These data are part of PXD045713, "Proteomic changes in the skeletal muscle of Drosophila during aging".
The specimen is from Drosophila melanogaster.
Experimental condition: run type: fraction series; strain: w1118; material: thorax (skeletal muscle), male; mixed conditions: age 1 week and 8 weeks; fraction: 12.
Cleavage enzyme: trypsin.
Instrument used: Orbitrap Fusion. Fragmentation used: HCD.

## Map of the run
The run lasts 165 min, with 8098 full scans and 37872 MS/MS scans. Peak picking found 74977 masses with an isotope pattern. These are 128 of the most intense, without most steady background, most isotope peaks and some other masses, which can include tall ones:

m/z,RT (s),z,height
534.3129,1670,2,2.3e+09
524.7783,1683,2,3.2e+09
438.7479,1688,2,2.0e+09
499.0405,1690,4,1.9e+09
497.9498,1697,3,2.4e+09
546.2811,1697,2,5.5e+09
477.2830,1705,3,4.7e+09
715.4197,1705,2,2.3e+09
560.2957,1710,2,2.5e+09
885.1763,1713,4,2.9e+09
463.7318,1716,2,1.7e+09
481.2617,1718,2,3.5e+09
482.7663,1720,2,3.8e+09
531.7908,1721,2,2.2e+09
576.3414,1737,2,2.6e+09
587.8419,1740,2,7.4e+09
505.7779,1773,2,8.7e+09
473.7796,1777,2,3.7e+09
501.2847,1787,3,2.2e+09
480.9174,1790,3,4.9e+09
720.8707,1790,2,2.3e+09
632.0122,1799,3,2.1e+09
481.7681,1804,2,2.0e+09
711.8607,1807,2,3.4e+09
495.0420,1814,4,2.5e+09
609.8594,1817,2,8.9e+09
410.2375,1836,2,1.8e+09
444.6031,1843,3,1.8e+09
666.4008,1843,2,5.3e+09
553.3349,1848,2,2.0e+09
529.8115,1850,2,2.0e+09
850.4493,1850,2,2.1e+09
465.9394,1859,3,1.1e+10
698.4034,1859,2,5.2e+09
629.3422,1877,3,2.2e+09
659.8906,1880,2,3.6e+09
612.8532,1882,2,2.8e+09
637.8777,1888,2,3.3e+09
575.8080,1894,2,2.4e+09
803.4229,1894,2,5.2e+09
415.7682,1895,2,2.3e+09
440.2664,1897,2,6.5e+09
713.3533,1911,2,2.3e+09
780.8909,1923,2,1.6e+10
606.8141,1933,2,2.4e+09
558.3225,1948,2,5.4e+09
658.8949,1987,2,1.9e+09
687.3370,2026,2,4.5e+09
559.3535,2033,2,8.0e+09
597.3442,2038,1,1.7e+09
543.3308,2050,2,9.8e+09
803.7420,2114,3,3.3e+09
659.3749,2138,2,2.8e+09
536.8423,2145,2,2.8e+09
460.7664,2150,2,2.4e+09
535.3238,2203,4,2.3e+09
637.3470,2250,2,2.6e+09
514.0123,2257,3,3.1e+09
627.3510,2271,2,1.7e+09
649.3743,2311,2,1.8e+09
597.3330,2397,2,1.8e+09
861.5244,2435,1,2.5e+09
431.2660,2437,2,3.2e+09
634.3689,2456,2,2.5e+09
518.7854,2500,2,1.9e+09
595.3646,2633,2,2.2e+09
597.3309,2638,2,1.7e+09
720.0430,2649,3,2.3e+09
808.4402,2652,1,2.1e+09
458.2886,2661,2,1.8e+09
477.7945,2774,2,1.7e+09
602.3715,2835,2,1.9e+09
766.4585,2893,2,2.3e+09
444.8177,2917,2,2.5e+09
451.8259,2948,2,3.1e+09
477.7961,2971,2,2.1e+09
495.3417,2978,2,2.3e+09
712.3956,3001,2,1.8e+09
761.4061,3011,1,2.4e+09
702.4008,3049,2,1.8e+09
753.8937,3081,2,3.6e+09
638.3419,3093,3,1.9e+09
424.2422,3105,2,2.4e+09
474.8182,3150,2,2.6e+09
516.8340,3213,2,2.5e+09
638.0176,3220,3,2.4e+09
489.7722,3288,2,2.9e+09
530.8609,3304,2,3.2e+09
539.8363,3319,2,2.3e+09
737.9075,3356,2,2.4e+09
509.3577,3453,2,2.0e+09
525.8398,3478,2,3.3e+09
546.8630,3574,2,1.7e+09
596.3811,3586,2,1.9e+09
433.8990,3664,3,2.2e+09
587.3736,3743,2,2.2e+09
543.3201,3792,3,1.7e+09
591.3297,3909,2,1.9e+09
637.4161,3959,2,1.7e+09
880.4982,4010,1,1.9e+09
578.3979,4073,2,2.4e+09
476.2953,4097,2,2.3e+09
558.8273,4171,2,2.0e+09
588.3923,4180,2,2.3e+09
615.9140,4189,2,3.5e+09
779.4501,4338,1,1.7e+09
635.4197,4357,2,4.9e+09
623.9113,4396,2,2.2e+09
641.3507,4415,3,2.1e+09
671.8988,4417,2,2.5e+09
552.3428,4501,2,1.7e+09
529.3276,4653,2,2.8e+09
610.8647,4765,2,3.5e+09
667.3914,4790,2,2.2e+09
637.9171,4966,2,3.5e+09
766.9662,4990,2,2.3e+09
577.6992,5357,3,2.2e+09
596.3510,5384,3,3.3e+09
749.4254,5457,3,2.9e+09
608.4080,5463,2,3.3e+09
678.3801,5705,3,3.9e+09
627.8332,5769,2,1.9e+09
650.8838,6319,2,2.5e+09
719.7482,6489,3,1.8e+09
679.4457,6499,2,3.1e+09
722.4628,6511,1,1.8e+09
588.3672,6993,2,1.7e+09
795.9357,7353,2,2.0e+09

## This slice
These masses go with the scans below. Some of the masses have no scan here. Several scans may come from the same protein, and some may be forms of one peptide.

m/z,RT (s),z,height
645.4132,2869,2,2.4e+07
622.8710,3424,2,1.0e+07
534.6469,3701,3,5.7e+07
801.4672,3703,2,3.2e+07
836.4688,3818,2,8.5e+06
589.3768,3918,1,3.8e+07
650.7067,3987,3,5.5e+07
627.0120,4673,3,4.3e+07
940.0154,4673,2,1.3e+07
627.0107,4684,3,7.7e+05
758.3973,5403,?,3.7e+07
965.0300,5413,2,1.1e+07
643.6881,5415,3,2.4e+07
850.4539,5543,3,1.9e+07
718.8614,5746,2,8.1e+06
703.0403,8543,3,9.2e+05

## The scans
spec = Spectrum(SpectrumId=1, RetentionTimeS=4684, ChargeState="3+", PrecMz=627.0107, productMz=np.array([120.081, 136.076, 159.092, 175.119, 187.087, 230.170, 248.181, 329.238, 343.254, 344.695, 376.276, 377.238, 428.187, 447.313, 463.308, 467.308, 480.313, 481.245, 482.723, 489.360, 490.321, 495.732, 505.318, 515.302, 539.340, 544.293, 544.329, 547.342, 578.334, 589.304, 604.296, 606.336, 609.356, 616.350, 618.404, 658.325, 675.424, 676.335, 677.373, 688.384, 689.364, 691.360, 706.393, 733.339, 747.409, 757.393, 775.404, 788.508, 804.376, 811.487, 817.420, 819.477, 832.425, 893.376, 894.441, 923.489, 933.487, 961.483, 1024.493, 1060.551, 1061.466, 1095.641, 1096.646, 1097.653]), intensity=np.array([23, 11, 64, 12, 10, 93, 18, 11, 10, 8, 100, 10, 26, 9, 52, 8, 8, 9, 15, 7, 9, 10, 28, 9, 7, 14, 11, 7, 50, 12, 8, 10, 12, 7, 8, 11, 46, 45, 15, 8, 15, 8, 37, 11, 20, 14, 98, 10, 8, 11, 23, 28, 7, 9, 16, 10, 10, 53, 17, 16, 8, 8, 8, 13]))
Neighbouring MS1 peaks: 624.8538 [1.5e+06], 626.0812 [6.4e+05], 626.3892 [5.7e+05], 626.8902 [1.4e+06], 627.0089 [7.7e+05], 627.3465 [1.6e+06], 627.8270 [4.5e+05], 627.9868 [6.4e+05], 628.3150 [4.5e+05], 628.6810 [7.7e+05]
Ranking:
#1 (tmt)-TEESVWVLQDSK(tmt) - almost certain
Protein: Nuclear migration protein nudC (nudC, Q9VVA6)
Fragment assignments: 159.092 immonium W, 230.170 intact tag, 344.695 y4-H2O²⁺, 376.276 y1, 463.308 y2, 578.334 y3, 589.304 b3, 658.325 b4-H2O, 676.335 b4, 688.384 y4-H2O, 689.364 y4-NH3, 706.393 y4, 747.409 a5, 757.393 b5-H2O, 775.404 b5, 819.477 y5, 933.487 a6, 961.483 b6, 1060.551 b7

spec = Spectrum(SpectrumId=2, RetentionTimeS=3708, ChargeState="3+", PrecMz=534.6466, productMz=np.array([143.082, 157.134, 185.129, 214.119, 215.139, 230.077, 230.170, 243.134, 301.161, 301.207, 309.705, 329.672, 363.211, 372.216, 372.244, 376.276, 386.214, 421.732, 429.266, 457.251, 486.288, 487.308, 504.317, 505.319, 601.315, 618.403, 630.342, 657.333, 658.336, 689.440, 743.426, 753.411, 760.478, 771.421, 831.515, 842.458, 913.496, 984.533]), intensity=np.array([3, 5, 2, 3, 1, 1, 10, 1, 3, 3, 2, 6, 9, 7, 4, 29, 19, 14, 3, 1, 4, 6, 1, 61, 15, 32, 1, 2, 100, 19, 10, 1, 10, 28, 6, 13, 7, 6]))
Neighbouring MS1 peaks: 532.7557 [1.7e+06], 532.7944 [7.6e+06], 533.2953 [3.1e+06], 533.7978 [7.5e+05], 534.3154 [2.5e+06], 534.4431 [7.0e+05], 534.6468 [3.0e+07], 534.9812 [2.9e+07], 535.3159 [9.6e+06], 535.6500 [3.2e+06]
Ranking:
#1 (tmt)-AAGGDGIAAAIEK(tmt) - almost certain
Protein: Membrane-bound acylglycerophosphatidylinositol O-acyltransferase frj (frj, Q9VMD5)
Fragment assignments: 143.082 AA internal, 157.134 IA-CO internal, 185.129 IA internal, 214.119 AAA internal, 215.139 IE-CO internal, 230.077 GGD internal, 230.170 intact tag, 243.134 IE internal, 301.207 b1, 309.705 y3²⁺, 372.244 b2, 376.276 y1, 429.266 b3, 486.288 b4, 487.308 y2-H2O, 505.319 y2, 601.315 b5, 618.403 y3, 630.342 a6, 658.336 b6, 689.440 y4, 743.426 a7, 753.411 b7-H2O, 760.478 y5, 771.421 b7, 831.515 y6, 842.458 b8, 913.496 b9, 984.533 b10

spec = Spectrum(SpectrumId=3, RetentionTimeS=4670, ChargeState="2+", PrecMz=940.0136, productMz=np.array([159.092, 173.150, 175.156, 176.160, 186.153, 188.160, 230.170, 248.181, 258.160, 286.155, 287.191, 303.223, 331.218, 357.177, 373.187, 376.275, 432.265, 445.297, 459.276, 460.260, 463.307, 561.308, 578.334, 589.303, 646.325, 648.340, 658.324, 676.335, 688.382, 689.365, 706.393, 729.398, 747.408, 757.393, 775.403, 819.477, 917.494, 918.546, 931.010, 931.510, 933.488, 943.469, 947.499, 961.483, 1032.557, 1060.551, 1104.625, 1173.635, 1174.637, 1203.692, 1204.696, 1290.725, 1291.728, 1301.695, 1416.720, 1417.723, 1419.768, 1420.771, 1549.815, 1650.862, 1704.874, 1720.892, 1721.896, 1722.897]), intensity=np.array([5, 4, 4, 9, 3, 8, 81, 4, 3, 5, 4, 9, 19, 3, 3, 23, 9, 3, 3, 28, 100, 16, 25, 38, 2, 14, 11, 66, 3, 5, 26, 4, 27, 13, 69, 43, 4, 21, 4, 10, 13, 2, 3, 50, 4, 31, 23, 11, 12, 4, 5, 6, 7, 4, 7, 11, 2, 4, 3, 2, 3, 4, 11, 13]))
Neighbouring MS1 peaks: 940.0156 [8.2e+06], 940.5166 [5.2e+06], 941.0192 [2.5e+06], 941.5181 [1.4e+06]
Same neutral mass as scan 1, at another charge and at about the same time. Recurring here: scan 1's b5, b6, b7, y1, y2, y3, y4 and y5.
Ranking:
#1 (tmt)-TEESVWVLQDSK(tmt) - almost certain
Protein: Nuclear migration protein nudC (nudC, Q9VVA6)
Fragment assignments: 159.092 immonium W, 230.170 intact tag, 258.160 VW-CO internal, 286.155 VW internal, 303.223 a1, 331.218 b1, 357.177 LQD internal, 373.187 SVW internal, 376.275 y1, 432.265 a2, 445.297 y2-H2O, 460.260 b2, 463.307 y2, 561.308 a3, 578.334 y3, 589.303 b3, 648.340 a4, 658.324 b4-H2O, 676.335 b4, 688.382 y4-H2O, 689.365 y4-NH3, 706.393 y4, 747.408 a5, 757.393 b5-H2O, 775.403 b5, 819.477 y5, 918.546 y6, 931.010 precursor-H2O²⁺, 933.488 a6, 943.469 b6-H2O, 961.483 b6, 1032.557 a7, 1060.551 b7, 1104.625 y7, 1173.635 b8, 1174.637 b8 13C, 1203.692 y8, 1204.696 y8 13C, 1290.725 y9, 1291.728 y9 13C, 1301.695 b9, 1416.720 b10, 1417.723 b10 13C, 1419.768 y10, 1420.771 y10 13C

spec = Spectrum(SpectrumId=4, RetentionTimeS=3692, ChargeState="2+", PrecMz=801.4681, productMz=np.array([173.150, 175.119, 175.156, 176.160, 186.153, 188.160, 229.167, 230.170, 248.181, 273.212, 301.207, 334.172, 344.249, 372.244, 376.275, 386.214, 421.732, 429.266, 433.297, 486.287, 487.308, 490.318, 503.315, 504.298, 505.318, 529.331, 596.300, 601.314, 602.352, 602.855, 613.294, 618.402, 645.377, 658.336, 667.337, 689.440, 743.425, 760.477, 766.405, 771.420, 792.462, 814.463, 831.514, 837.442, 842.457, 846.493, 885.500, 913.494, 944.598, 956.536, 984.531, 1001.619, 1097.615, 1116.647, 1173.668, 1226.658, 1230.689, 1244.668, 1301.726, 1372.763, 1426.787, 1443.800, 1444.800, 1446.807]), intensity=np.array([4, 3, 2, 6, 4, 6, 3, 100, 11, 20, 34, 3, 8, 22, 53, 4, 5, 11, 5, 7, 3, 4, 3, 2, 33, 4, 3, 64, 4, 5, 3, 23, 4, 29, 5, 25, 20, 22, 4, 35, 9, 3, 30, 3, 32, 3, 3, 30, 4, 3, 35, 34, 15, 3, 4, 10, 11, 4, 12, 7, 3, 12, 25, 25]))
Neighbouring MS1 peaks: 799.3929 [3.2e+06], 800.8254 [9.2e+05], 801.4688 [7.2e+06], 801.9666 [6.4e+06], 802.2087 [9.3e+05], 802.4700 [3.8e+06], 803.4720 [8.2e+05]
Same neutral mass as scan 2, at another charge and at about the same time. Recurring here: that scan's b9, b10, y1, y2, y3, y4, y5 and y6.
Ranking:
#1 (tmt)-AAGGDGIAAAIEK(tmt) - almost certain
Protein: Membrane-bound acylglycerophosphatidylinositol O-acyltransferase frj (frj, Q9VMD5)
Fragment assignments: 230.170 intact tag, 273.212 a1, 301.207 b1, 344.249 a2, 372.244 b2, 376.275 y1, 429.266 b3, 486.287 b4, 487.308 y2-H2O, 505.318 y2, 601.314 b5, 618.402 y3, 658.336 b6, 689.440 y4, 743.425 a7, 760.477 y5, 771.420 b7, 792.462 precursor-H2O²⁺, 814.463 a8, 831.514 y6, 842.457 b8, 885.500 a9, 913.494 b9, 944.598 y7, 956.536 a10, 984.531 b10, 1001.619 y8, 1097.615 b11, 1116.647 y9, 1173.668 y10, 1226.658 b12, 1230.689 y11, 1301.726 y12

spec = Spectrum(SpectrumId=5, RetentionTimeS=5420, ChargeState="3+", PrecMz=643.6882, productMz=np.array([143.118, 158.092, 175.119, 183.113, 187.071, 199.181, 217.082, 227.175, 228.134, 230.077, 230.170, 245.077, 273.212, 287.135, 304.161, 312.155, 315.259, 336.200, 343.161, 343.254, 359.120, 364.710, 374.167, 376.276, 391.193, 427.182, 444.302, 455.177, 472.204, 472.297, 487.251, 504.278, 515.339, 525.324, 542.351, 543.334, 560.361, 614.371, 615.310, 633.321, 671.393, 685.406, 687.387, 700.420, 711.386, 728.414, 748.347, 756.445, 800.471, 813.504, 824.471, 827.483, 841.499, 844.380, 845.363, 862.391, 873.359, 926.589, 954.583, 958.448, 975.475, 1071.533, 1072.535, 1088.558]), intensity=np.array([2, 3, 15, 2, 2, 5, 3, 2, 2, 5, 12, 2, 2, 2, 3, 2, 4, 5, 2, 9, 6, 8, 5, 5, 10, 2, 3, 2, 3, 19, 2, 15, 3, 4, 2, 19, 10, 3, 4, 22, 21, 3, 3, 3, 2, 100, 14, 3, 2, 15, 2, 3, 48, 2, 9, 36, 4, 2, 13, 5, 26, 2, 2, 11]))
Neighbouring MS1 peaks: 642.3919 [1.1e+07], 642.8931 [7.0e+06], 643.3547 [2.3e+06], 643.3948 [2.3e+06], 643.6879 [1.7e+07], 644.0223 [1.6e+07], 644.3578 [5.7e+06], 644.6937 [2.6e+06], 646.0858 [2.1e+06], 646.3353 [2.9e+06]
Ranking:
#1 (tmt)-IEAQGLLLNDELSER - almost certain
Protein: Apolipoprotein lipid transfer particle (Apoltp, Q7KTG2)
Fragment assignments: 158.092 y1-NH3, 175.119 y1, 199.181 LL-CO internal, 217.082 SE internal, 227.175 LL internal, 228.134 LN internal, 230.077 ND internal, 230.170 intact tag, 245.077 DE internal, 287.135 y2-NH3, 304.161 y2, 315.259 a1, 343.161 LND internal, 343.254 b1, 359.120 NDE internal, 374.167 y3-NH3, 391.193 y3, 444.302 a2, 472.204 LNDE internal, 472.297 b2, 487.251 y4-NH3, 504.278 y4, 515.339 a3, 525.324 b3-H2O, 543.334 b3, 615.310 y5-H2O, 633.321 y5, 671.393 b4, 700.420 a5, 711.386 b5-NH3, 728.414 b5, 748.347 y6, 813.504 a6, 824.471 b6-NH3, 841.499 b6, 844.380 y7-H2O, 845.363 y7-NH3, 862.391 y7, 926.589 a7, 954.583 b7, 958.448 y8-NH3, 975.475 y8, 1071.533 y9-NH3, 1072.535 y9-NH3 13C, 1088.558 y9

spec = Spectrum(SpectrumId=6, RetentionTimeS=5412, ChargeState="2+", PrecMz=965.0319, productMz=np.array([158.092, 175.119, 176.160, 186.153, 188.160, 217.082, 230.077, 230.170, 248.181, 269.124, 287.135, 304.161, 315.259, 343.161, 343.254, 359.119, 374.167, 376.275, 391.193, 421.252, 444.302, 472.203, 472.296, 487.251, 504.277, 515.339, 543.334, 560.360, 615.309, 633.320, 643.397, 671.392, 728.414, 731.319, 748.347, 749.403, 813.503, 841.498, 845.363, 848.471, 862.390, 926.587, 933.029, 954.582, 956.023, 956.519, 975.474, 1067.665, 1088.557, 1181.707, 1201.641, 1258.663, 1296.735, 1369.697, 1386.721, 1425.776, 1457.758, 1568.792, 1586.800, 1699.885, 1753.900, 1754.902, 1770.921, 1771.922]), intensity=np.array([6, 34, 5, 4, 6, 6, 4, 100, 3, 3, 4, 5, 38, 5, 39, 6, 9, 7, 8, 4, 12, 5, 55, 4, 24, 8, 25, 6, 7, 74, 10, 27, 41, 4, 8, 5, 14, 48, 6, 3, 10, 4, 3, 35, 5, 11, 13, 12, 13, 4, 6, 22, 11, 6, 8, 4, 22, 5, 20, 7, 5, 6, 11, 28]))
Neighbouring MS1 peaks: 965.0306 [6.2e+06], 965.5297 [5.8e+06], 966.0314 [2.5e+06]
The same neutral mass as scan 5, at another charge and at about the same time. Recurring here: scan 5's y2, y3, y4, y5, y6, y7, y8 and y9.
Ranking:
#1 (tmt)-IEAQGLLLNDELSER - almost certain
Protein: Apolipoprotein lipid transfer particle (Apoltp, Q7KTG2)
Fragment assignments: 158.092 y1-NH3, 175.119 y1, 217.082 SE internal, 230.077 ND internal, 230.170 intact tag, 287.135 y2-NH3, 304.161 y2, 315.259 a1, 343.161 LND internal, 343.254 b1, 359.119 NDE internal, 374.167 y3-NH3, 391.193 y3, 444.302 a2, 472.203 LNDE internal, 472.296 b2, 487.251 y4-NH3, 504.277 y4, 515.339 a3, 543.334 b3, 615.309 y5-H2O, 633.320 y5, 643.397 a4, 671.392 b4, 728.414 b5, 731.319 y6-NH3, 748.347 y6, 813.503 a6, 841.498 b6, 845.363 y7-NH3, 862.390 y7, 926.587 a7, 954.582 b7, 956.023 precursor-H2O²⁺, 956.519 precursor-NH3²⁺, 975.474 y8, 1067.665 b8, 1088.557 y9, 1181.707 b9, 1201.641 y10, 1258.663 y11, 1296.735 b10, 1369.697 y12-NH3, 1386.721 y12, 1425.776 b11, 1457.758 y13, 1568.792 y14-H2O, 1586.800 y14

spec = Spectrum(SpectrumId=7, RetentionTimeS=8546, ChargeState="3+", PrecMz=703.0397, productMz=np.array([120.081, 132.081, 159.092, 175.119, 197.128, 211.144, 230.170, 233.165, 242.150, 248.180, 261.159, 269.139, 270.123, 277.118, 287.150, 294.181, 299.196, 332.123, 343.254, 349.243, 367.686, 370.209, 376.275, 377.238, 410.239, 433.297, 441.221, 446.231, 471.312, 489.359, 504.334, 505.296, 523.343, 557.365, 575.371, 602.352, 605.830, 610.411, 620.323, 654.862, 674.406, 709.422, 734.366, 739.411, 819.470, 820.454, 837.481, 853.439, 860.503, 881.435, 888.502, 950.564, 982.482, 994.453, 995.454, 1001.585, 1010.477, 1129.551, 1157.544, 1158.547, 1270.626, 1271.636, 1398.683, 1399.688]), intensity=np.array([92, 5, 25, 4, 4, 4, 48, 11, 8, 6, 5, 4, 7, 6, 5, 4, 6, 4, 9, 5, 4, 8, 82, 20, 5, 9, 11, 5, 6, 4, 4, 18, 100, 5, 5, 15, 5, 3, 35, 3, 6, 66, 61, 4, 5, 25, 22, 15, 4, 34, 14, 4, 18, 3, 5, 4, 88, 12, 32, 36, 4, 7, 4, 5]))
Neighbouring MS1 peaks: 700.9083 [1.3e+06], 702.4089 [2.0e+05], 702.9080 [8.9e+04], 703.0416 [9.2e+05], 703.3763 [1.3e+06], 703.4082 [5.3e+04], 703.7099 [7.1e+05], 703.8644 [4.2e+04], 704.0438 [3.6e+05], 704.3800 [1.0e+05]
Ranking:
#1 (tmt)-FQDNFEFLQWFK(tmt) - almost certain
Protein: MIP15933p (Eb1-RA, D3DMK3)
Fragment assignments: 120.081 immonium F, 159.092 immonium W, 230.170 intact tag, 233.165 FL-CO internal, 242.150 LQ internal, 261.159 FL internal, 277.118 FE internal, 349.243 a1, 376.275 y1, 377.238 b1, 505.296 b2, 523.343 y2, 620.323 b3, 709.422 y3, 734.366 b4, 819.470 y4-H2O, 820.454 y4-NH3, 837.481 y4, 853.439 a5, 881.435 b5, 950.564 y5, 982.482 a6, 1010.477 b6, 1129.551 a7, 1157.544 b7, 1158.547 b7 13C, 1270.626 b8, 1398.683 b9, 1399.688 b9 13C

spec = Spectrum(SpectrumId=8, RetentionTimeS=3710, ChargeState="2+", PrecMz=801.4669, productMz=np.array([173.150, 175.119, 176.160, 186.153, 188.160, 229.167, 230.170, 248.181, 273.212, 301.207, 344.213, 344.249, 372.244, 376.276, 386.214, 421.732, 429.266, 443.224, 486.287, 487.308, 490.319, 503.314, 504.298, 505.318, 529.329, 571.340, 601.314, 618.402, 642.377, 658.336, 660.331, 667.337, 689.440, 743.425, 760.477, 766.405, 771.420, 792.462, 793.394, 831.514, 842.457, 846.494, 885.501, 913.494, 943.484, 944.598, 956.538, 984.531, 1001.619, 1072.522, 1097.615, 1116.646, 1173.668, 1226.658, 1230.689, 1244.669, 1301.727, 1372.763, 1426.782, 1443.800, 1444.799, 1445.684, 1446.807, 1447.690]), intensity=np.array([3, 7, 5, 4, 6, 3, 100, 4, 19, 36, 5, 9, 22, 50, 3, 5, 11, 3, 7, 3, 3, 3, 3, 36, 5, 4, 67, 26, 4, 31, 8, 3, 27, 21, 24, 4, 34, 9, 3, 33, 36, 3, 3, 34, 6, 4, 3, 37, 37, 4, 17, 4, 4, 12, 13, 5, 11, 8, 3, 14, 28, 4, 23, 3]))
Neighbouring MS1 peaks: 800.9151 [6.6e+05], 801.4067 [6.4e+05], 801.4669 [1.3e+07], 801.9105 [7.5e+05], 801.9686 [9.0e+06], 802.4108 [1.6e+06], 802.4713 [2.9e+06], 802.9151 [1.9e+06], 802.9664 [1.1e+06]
Same neutral mass as scan 2, in a different charge state and at about the same time. Recurring here: that scan's b9, b10, y1, y2, y3, y4, y5 and y6.
Ranking:
#1 (tmt)-AAGGDGIAAAIEK(tmt) - almost certain
Protein: Membrane-bound acylglycerophosphatidylinositol O-acyltransferase frj (frj, Q9VMD5)
Fragment assignments: 230.170 intact tag, 273.212 a1, 301.207 b1, 344.249 a2, 372.244 b2, 376.276 y1, 429.266 b3, 486.287 b4, 487.308 y2-H2O, 505.318 y2, 601.314 b5, 618.402 y3, 658.336 b6, 689.440 y4, 743.425 a7, 760.477 y5, 771.420 b7, 792.462 precursor-H2O²⁺, 831.514 y6, 842.457 b8, 885.501 a9, 913.494 b9, 944.598 y7, 956.538 a10, 984.531 b10, 1001.619 y8, 1097.615 b11, 1116.646 y9, 1173.668 y10, 1226.658 b12, 1230.689 y11, 1301.727 y12

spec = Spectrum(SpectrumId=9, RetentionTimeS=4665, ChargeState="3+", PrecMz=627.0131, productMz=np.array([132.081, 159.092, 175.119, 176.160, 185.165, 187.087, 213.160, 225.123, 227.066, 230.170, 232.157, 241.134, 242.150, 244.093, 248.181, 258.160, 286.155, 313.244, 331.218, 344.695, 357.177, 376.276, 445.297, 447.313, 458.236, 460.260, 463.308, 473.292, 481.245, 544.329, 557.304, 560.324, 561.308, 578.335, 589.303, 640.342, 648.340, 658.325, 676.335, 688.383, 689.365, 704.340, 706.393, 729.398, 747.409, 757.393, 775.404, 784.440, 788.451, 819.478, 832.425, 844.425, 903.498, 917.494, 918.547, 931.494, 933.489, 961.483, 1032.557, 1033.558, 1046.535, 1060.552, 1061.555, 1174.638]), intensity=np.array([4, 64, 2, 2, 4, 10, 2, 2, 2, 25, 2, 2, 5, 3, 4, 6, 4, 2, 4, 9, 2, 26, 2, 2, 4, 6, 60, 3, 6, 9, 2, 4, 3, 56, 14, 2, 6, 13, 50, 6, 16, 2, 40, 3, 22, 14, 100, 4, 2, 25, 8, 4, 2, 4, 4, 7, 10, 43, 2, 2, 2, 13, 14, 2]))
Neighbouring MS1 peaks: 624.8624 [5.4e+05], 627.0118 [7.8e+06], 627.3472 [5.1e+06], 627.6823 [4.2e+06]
The same neutral mass as scan 3, in a different charge state and at about the same time. The peaks in common include scan 3's b6, b7, y1, y2, y3, y4, y5 and y6.
Ranking:
#1 (tmt)-TEESVWVLQDSK(tmt) - almost certain
Protein: Nuclear migration protein nudC (nudC, Q9VVA6)
Fragment assignments: 159.092 immonium W, 185.165 VL-CO internal, 213.160 VL internal, 230.170 intact tag, 232.157 y2²⁺, 242.150 LQ internal, 244.093 QD internal, 258.160 VW-CO internal, 286.155 VW internal, 331.218 b1, 344.695 y4-H2O²⁺, 357.177 LQD internal, 376.276 y1, 445.297 y2-H2O, 460.260 b2, 463.308 y2, 560.324 y3-H2O, 561.308 a3, 578.335 y3, 589.303 b3, 648.340 a4, 658.325 b4-H2O, 676.335 b4, 688.383 y4-H2O, 689.365 y4-NH3, 706.393 y4, 747.409 a5, 757.393 b5-H2O, 775.404 b5, 819.478 y5, 918.547 y6, 933.489 a6, 961.483 b6, 1032.557 a7, 1033.558 a7 13C, 1060.552 b7, 1061.555 b7 13C

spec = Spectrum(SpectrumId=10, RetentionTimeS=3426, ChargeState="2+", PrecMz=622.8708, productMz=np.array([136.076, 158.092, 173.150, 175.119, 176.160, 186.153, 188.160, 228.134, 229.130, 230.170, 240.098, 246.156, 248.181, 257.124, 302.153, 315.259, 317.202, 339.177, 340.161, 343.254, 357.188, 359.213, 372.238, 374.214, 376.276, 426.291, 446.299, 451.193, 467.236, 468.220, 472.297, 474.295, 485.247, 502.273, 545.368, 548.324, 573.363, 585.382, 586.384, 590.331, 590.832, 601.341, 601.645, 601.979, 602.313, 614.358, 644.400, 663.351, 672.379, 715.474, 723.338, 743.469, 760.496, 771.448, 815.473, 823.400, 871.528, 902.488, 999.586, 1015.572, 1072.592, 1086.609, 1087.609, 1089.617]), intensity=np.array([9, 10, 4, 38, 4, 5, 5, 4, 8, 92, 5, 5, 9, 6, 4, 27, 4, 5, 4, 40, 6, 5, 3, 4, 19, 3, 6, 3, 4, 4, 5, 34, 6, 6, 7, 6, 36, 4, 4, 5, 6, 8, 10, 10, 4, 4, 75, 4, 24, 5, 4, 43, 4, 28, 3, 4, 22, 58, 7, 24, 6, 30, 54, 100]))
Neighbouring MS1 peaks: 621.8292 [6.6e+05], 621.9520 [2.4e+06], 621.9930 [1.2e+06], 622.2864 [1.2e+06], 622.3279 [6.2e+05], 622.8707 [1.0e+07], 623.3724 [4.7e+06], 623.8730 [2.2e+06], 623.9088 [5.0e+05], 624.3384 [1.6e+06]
Ranking:
#1 (tmt)-LMVAVQQAR - almost certain
Protein: Small ribosomal subunit protein mS40 (mRpS18B, Q9VIN9)
Fragment assignments: 158.092 y1-NH3, 175.119 y1, 228.134 VQ internal, 229.130 y2-NH3, 230.170 intact tag, 246.156 y2, 257.124 QQ internal, 302.153 MVA internal, 315.259 a1, 343.254 b1, 357.188 y3-NH3, 374.214 y3, 446.299 a2, 474.295 b2, 485.247 y4-NH3, 502.273 y4, 545.368 a3, 573.363 b3, 601.341 y5, 614.358 precursor-NH3²⁺, 644.400 b4, 672.379 y6, 715.474 a5, 743.469 b5, 771.448 y7, 871.528 b6, 902.488 y8, 999.586 b7

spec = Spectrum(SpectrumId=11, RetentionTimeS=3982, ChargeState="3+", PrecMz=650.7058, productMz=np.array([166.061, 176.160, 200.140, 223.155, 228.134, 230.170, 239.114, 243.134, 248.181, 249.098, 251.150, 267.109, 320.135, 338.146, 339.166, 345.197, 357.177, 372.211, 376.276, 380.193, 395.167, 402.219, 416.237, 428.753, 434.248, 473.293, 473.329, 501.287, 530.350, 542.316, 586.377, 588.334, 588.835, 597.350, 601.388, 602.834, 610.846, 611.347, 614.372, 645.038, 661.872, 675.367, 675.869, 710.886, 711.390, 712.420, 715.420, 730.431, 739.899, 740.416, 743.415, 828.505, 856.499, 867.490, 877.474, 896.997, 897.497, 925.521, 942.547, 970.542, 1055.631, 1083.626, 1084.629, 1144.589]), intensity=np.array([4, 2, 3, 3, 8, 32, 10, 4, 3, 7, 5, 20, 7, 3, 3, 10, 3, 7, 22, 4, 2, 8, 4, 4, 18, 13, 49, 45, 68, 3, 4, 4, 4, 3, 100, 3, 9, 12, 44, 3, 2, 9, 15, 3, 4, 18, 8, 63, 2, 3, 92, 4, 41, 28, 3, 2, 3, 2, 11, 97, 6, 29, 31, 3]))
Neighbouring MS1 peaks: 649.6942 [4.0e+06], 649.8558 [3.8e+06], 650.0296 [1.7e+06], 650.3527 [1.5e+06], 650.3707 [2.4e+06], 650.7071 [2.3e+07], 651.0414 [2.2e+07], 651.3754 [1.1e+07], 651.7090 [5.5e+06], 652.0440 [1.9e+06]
Ranking:
#1 (tmt)-DGVIELNIHEAGPK(tmt) - almost certain
Protein: Apolipoprotein lipid transfer particle (Apoltp, Q7KTG2)
Fragment assignments: 200.140 LN-CO internal, 223.155 IH-CO internal, 228.134 LN internal, 230.170 intact tag, 239.114 HE-CO internal, 243.134 IE internal, 249.098 HE-H2O internal, 251.150 IH internal, 267.109 HE internal, 320.135 HEA-H2O internal, 338.146 HEA internal, 339.166 ELN-H2O internal, 345.197 b1, 357.177 ELN internal, 376.276 y1, 380.193 IHE internal, 395.167 HEAG internal, 402.219 b2, 434.248 y6²⁺, 473.293 a3, 473.329 y2, 501.287 b3, 530.350 y3, 586.377 a4, 601.388 y4, 610.846 b9²⁺, 611.347 b9²⁺ 13C, 614.372 b4, 645.038 precursor-NH3³⁺, 675.367 b10²⁺, 675.869 b10²⁺ 13C, 710.886 b11²⁺, 711.390 b11²⁺ 13C, 712.420 y5-H2O, 715.420 a5, 730.431 y5, 743.415 b5, 828.505 a6, 856.499 b6, 867.490 y6, 942.547 a7, 970.542 b7, 1055.631 a8, 1083.626 b8, 1084.629 b8 13C

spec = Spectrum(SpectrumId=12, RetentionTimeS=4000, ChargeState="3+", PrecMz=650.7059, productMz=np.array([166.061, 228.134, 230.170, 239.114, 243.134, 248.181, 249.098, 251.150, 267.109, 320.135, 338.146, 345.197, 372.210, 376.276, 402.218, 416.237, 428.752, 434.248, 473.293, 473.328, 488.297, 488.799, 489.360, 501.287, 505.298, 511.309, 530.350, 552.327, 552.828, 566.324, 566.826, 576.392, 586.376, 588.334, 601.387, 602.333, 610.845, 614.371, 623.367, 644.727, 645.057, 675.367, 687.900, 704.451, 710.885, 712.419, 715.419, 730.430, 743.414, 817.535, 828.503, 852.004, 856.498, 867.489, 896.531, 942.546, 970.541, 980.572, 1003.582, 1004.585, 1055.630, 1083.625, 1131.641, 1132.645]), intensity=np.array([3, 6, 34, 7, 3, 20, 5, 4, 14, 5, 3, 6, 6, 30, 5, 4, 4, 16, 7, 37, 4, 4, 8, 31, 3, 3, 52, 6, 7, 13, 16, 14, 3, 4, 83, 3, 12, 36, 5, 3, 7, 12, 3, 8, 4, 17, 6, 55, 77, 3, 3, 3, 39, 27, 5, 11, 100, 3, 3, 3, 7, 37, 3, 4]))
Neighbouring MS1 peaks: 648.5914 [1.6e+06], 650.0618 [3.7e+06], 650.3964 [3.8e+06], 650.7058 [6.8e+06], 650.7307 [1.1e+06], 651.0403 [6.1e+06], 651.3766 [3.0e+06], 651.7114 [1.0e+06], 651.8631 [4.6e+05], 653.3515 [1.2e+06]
The same precursor as scan 11 and at about the same time. Shared peaks include scan 11's b11²⁺, y1, y2, y3, y4, y5, y6 and y6²⁺.
Ranking:
#1 (tmt)-DGVIELNIHEAGPK(tmt) - almost certain
Protein: Apolipoprotein lipid transfer particle (Apoltp, Q7KTG2)
Fragment assignments: 228.134 LN internal, 230.170 intact tag, 239.114 HE-CO internal, 243.134 IE internal, 249.098 HE-H2O internal, 251.150 IH internal, 267.109 HE internal, 320.135 HEA-H2O internal, 338.146 HEA internal, 345.197 b1, 376.276 y1, 402.218 b2, 434.248 y6²⁺, 473.293 a3, 473.328 y2, 501.287 b3, 530.350 y3, 586.376 a4, 601.387 y4, 602.333 b9-NH3²⁺, 610.845 b9²⁺, 614.371 b4, 675.367 b10²⁺, 710.885 b11²⁺, 712.419 y5-H2O, 715.419 a5, 730.430 y5, 743.414 b5, 828.503 a6, 856.498 b6, 867.489 y6, 942.546 a7, 970.541 b7, 980.572 y7, 1055.630 a8, 1083.625 b8

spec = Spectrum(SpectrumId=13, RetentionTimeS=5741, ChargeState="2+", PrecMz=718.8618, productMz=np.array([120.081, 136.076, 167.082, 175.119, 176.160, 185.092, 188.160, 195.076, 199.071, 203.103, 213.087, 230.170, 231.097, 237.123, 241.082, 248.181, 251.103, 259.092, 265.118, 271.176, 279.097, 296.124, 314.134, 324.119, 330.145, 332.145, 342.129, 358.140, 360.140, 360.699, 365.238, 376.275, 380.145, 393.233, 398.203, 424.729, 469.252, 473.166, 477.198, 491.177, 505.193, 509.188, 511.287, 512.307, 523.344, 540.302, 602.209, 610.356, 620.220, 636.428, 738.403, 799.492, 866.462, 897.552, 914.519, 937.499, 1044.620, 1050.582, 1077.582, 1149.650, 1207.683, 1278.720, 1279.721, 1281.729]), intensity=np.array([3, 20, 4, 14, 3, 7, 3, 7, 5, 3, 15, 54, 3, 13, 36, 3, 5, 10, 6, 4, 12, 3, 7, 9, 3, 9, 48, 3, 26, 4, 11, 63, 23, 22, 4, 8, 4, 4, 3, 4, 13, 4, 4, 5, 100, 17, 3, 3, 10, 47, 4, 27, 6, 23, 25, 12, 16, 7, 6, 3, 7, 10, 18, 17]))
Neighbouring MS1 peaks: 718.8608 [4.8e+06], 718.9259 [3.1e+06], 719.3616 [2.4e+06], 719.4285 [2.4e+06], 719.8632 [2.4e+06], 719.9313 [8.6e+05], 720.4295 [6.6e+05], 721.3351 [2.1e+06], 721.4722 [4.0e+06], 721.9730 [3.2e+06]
Ranking:
#1 (ac)-SETYDYLFK(tmt) - almost certain
Protein: small monomeric GTPase (Rab4-RB, B5RJE3)
Fragment assignments: 120.081 immonium F, 136.076 immonium Y, 230.170 intact tag, 231.097 a2, 237.123 TY-CO internal, 241.082 b2-H2O, 251.103 YD-CO internal, 259.092 b2, 265.118 TY internal, 279.097 YD internal, 332.145 a3, 342.129 b3-H2O, 360.140 b3, 376.275 y1, 380.145 TYD internal, 505.193 b4-H2O, 509.188 ETYD internal, 523.344 y2, 620.220 b5-H2O, 636.428 y3, 799.492 y4, 914.519 y5, 1077.582 y6

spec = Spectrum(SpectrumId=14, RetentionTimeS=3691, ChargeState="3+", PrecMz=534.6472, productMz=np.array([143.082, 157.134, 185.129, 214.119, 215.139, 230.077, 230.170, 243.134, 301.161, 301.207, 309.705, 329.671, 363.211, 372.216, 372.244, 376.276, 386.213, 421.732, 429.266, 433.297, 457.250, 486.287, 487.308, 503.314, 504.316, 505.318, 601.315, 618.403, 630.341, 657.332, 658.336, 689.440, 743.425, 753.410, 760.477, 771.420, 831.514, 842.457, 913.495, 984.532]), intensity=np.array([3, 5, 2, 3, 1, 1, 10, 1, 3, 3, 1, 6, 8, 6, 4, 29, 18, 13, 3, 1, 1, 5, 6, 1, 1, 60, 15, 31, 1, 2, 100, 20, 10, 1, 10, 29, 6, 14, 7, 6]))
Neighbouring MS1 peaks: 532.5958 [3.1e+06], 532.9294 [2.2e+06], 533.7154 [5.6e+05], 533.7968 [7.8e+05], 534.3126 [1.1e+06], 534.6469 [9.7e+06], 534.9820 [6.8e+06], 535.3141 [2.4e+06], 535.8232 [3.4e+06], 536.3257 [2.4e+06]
Same neutral mass as scan 8, in a different charge state and at about the same time. Shared peaks include scan 8's b9, b10, y1, y2, y3, y4, y5 and y6.
Ranking:
#1 (tmt)-AAGGDGIAAAIEK(tmt) - almost certain
Protein: Membrane-bound acylglycerophosphatidylinositol O-acyltransferase frj (frj, Q9VMD5)
Fragment assignments: 143.082 AA internal, 157.134 IA-CO internal, 185.129 IA internal, 214.119 AAA internal, 215.139 IE-CO internal, 230.077 GGD internal, 230.170 intact tag, 243.134 IE internal, 301.207 b1, 309.705 y3²⁺, 372.244 b2, 376.276 y1, 429.266 b3, 486.287 b4, 487.308 y2-H2O, 505.318 y2, 601.315 b5, 618.403 y3, 630.341 a6, 658.336 b6, 689.440 y4, 743.425 a7, 753.410 b7-H2O, 760.477 y5, 771.420 b7, 831.514 y6, 842.457 b8, 913.495 b9, 984.532 b10

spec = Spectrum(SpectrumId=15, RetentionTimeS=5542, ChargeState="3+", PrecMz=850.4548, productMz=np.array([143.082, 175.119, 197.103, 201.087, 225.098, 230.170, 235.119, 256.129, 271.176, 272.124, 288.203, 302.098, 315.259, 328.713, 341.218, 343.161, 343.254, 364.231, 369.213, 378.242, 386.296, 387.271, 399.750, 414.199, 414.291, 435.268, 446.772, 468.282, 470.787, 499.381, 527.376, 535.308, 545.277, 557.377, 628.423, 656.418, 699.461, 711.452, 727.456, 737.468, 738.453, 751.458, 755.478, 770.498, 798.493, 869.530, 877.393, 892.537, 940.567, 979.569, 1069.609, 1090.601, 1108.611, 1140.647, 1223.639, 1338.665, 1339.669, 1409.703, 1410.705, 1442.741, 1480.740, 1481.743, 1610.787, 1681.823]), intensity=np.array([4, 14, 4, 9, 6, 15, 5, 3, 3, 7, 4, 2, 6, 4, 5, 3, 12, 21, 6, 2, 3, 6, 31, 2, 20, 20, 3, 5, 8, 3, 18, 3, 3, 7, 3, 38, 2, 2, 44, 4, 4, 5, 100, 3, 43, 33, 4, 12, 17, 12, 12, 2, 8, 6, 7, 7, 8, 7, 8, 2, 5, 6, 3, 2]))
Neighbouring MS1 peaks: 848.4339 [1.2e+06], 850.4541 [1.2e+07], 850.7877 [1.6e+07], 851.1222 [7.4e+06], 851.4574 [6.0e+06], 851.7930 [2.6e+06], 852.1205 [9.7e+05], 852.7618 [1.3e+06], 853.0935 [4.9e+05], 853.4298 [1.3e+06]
Ranking:
#1 (tmt)-LAIEAAAAEAADDESHPTGIVLR - about even
#2 (tmt)-LALEAAAAEAADDESHPTGIVLR - about even
The I/L forms fit the peaks equally well.
Protein: Nuclear pore complex protein Nup98-Nup96 (Nup98-96, Q9VCH5)
Fragment assignments under the best match: 143.082 AA internal, 175.119 y1, 197.103 SH-CO internal, 201.087 EA internal, 225.098 SH internal, 230.170 intact tag, 235.119 HP internal, 256.129 PTG internal, 271.176 y2-NH3, 272.124 EAA internal, 288.203 y2, 302.098 ADD internal, 315.259 a1, 343.161 EAAA internal, 343.254 b1, 369.213 PTGI internal, 378.242 y7²⁺, 386.296 a2, 387.271 y3, 414.291 b2, 446.772 y8²⁺, 468.282 PTGIV internal, 499.381 a3, 527.376 b3, 557.377 y5, 628.423 a4, 656.418 b4, 699.461 a5, 727.456 b5, 737.468 y7-H2O, 738.453 y7-NH3, 755.478 y7, 770.498 a6, 798.493 b6, 869.530 b7, 892.537 y8, 940.567 b8, 979.569 y9, 1069.609 b9, 1090.601 y10-H2O, 1108.611 y10, 1140.647 b10, 1223.639 y11, 1338.665 y12, 1339.669 y12 13C, 1409.703 y13, 1410.705 y13 13C, 1480.740 y14, 1481.743 y14 13C

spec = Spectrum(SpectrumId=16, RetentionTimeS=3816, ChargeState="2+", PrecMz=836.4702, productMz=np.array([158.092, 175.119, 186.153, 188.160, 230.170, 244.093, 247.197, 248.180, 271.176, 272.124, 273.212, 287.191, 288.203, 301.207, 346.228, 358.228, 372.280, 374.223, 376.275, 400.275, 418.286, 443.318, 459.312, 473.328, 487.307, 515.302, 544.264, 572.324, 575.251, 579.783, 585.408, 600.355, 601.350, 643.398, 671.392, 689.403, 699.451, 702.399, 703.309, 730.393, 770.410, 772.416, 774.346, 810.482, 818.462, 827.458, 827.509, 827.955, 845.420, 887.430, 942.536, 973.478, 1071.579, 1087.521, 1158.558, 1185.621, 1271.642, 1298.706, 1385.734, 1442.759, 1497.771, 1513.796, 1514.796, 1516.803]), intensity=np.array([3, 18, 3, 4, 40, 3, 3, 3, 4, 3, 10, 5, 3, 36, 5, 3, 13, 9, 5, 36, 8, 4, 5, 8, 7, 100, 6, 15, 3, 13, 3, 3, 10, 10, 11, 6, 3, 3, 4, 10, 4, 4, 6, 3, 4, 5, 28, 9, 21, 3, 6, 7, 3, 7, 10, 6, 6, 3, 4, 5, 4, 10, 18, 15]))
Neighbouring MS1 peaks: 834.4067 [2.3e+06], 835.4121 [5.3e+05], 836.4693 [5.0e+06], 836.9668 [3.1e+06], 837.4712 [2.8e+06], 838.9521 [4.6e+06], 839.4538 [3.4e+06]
Ranking:
#1 (tmt)-GSLNEDQNALLLR - highly likely
Protein: E3 UFM1-protein ligase 1 homolog (Ufl1, Q9VI55)
Fragment assignments: 158.092 y1-NH3, 175.119 y1, 230.170 intact tag, 271.176 y2-NH3, 287.191 b1, 288.203 y2, 346.228 a2, 374.223 b2, 459.312 a3, 487.307 b3, 585.408 y5, 601.350 b4, 699.451 y6, 702.399 a5, 730.393 b5, 810.482 y7-NH3, 827.458 precursor-H2O²⁺, 827.509 y7, 827.955 precursor-NH3²⁺, 845.420 b6, 942.536 y8, 973.478 b7, 1071.579 y9, 1087.521 b8, 1158.558 b9, 1185.621 y10, 1271.642 b10, 1298.706 y11, 1385.734 y12

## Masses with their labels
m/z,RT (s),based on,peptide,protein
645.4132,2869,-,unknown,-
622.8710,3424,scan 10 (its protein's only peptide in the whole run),(tmt)-LMVAVQQAR,mRpS18B (rests on one peptide)
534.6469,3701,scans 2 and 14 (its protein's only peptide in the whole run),(tmt)-AAGGDGIAAAIEK(tmt),frj (rests on one peptide)
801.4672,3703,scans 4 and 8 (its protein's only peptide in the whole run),(tmt)-AAGGDGIAAAIEK(tmt),frj (rests on one peptide)
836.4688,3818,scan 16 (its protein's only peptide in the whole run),(tmt)-GSLNEDQNALLLR,Ufl1 (rests on one peptide)
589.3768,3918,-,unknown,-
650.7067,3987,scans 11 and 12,(tmt)-DGVIELNIHEAGPK(tmt),Apoltp
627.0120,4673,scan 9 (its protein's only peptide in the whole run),(tmt)-TEESVWVLQDSK(tmt),nudC (rests on one peptide)
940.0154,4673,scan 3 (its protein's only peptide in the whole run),(tmt)-TEESVWVLQDSK(tmt),nudC (rests on one peptide)
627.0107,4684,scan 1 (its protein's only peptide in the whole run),(tmt)-TEESVWVLQDSK(tmt),nudC (rests on one peptide)
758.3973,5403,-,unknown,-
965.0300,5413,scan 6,(tmt)-IEAQGLLLNDELSER,Apoltp
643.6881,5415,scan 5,(tmt)-IEAQGLLLNDELSER,Apoltp
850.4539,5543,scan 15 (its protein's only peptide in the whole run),(tmt)-LAIEAAAAEAADDESHPTGIVLR (I or L uncertain),Nup98-96 (rests on one peptide)
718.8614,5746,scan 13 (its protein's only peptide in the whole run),(ac)-SETYDYLFK(tmt),Rab4-RB (rests on one peptide)
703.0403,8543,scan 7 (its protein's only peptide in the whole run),(tmt)-FQDNFEFLQWFK(tmt),Eb1-RA (rests on one peptide)

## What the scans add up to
- Scans 5, 6, 11 and 12: 2 peptides of Apolipoprotein lipid transfer particle (Apoltp, Q7KTG2). These scans cover residues 644-658 and 2406-2419 of its 4333 residues.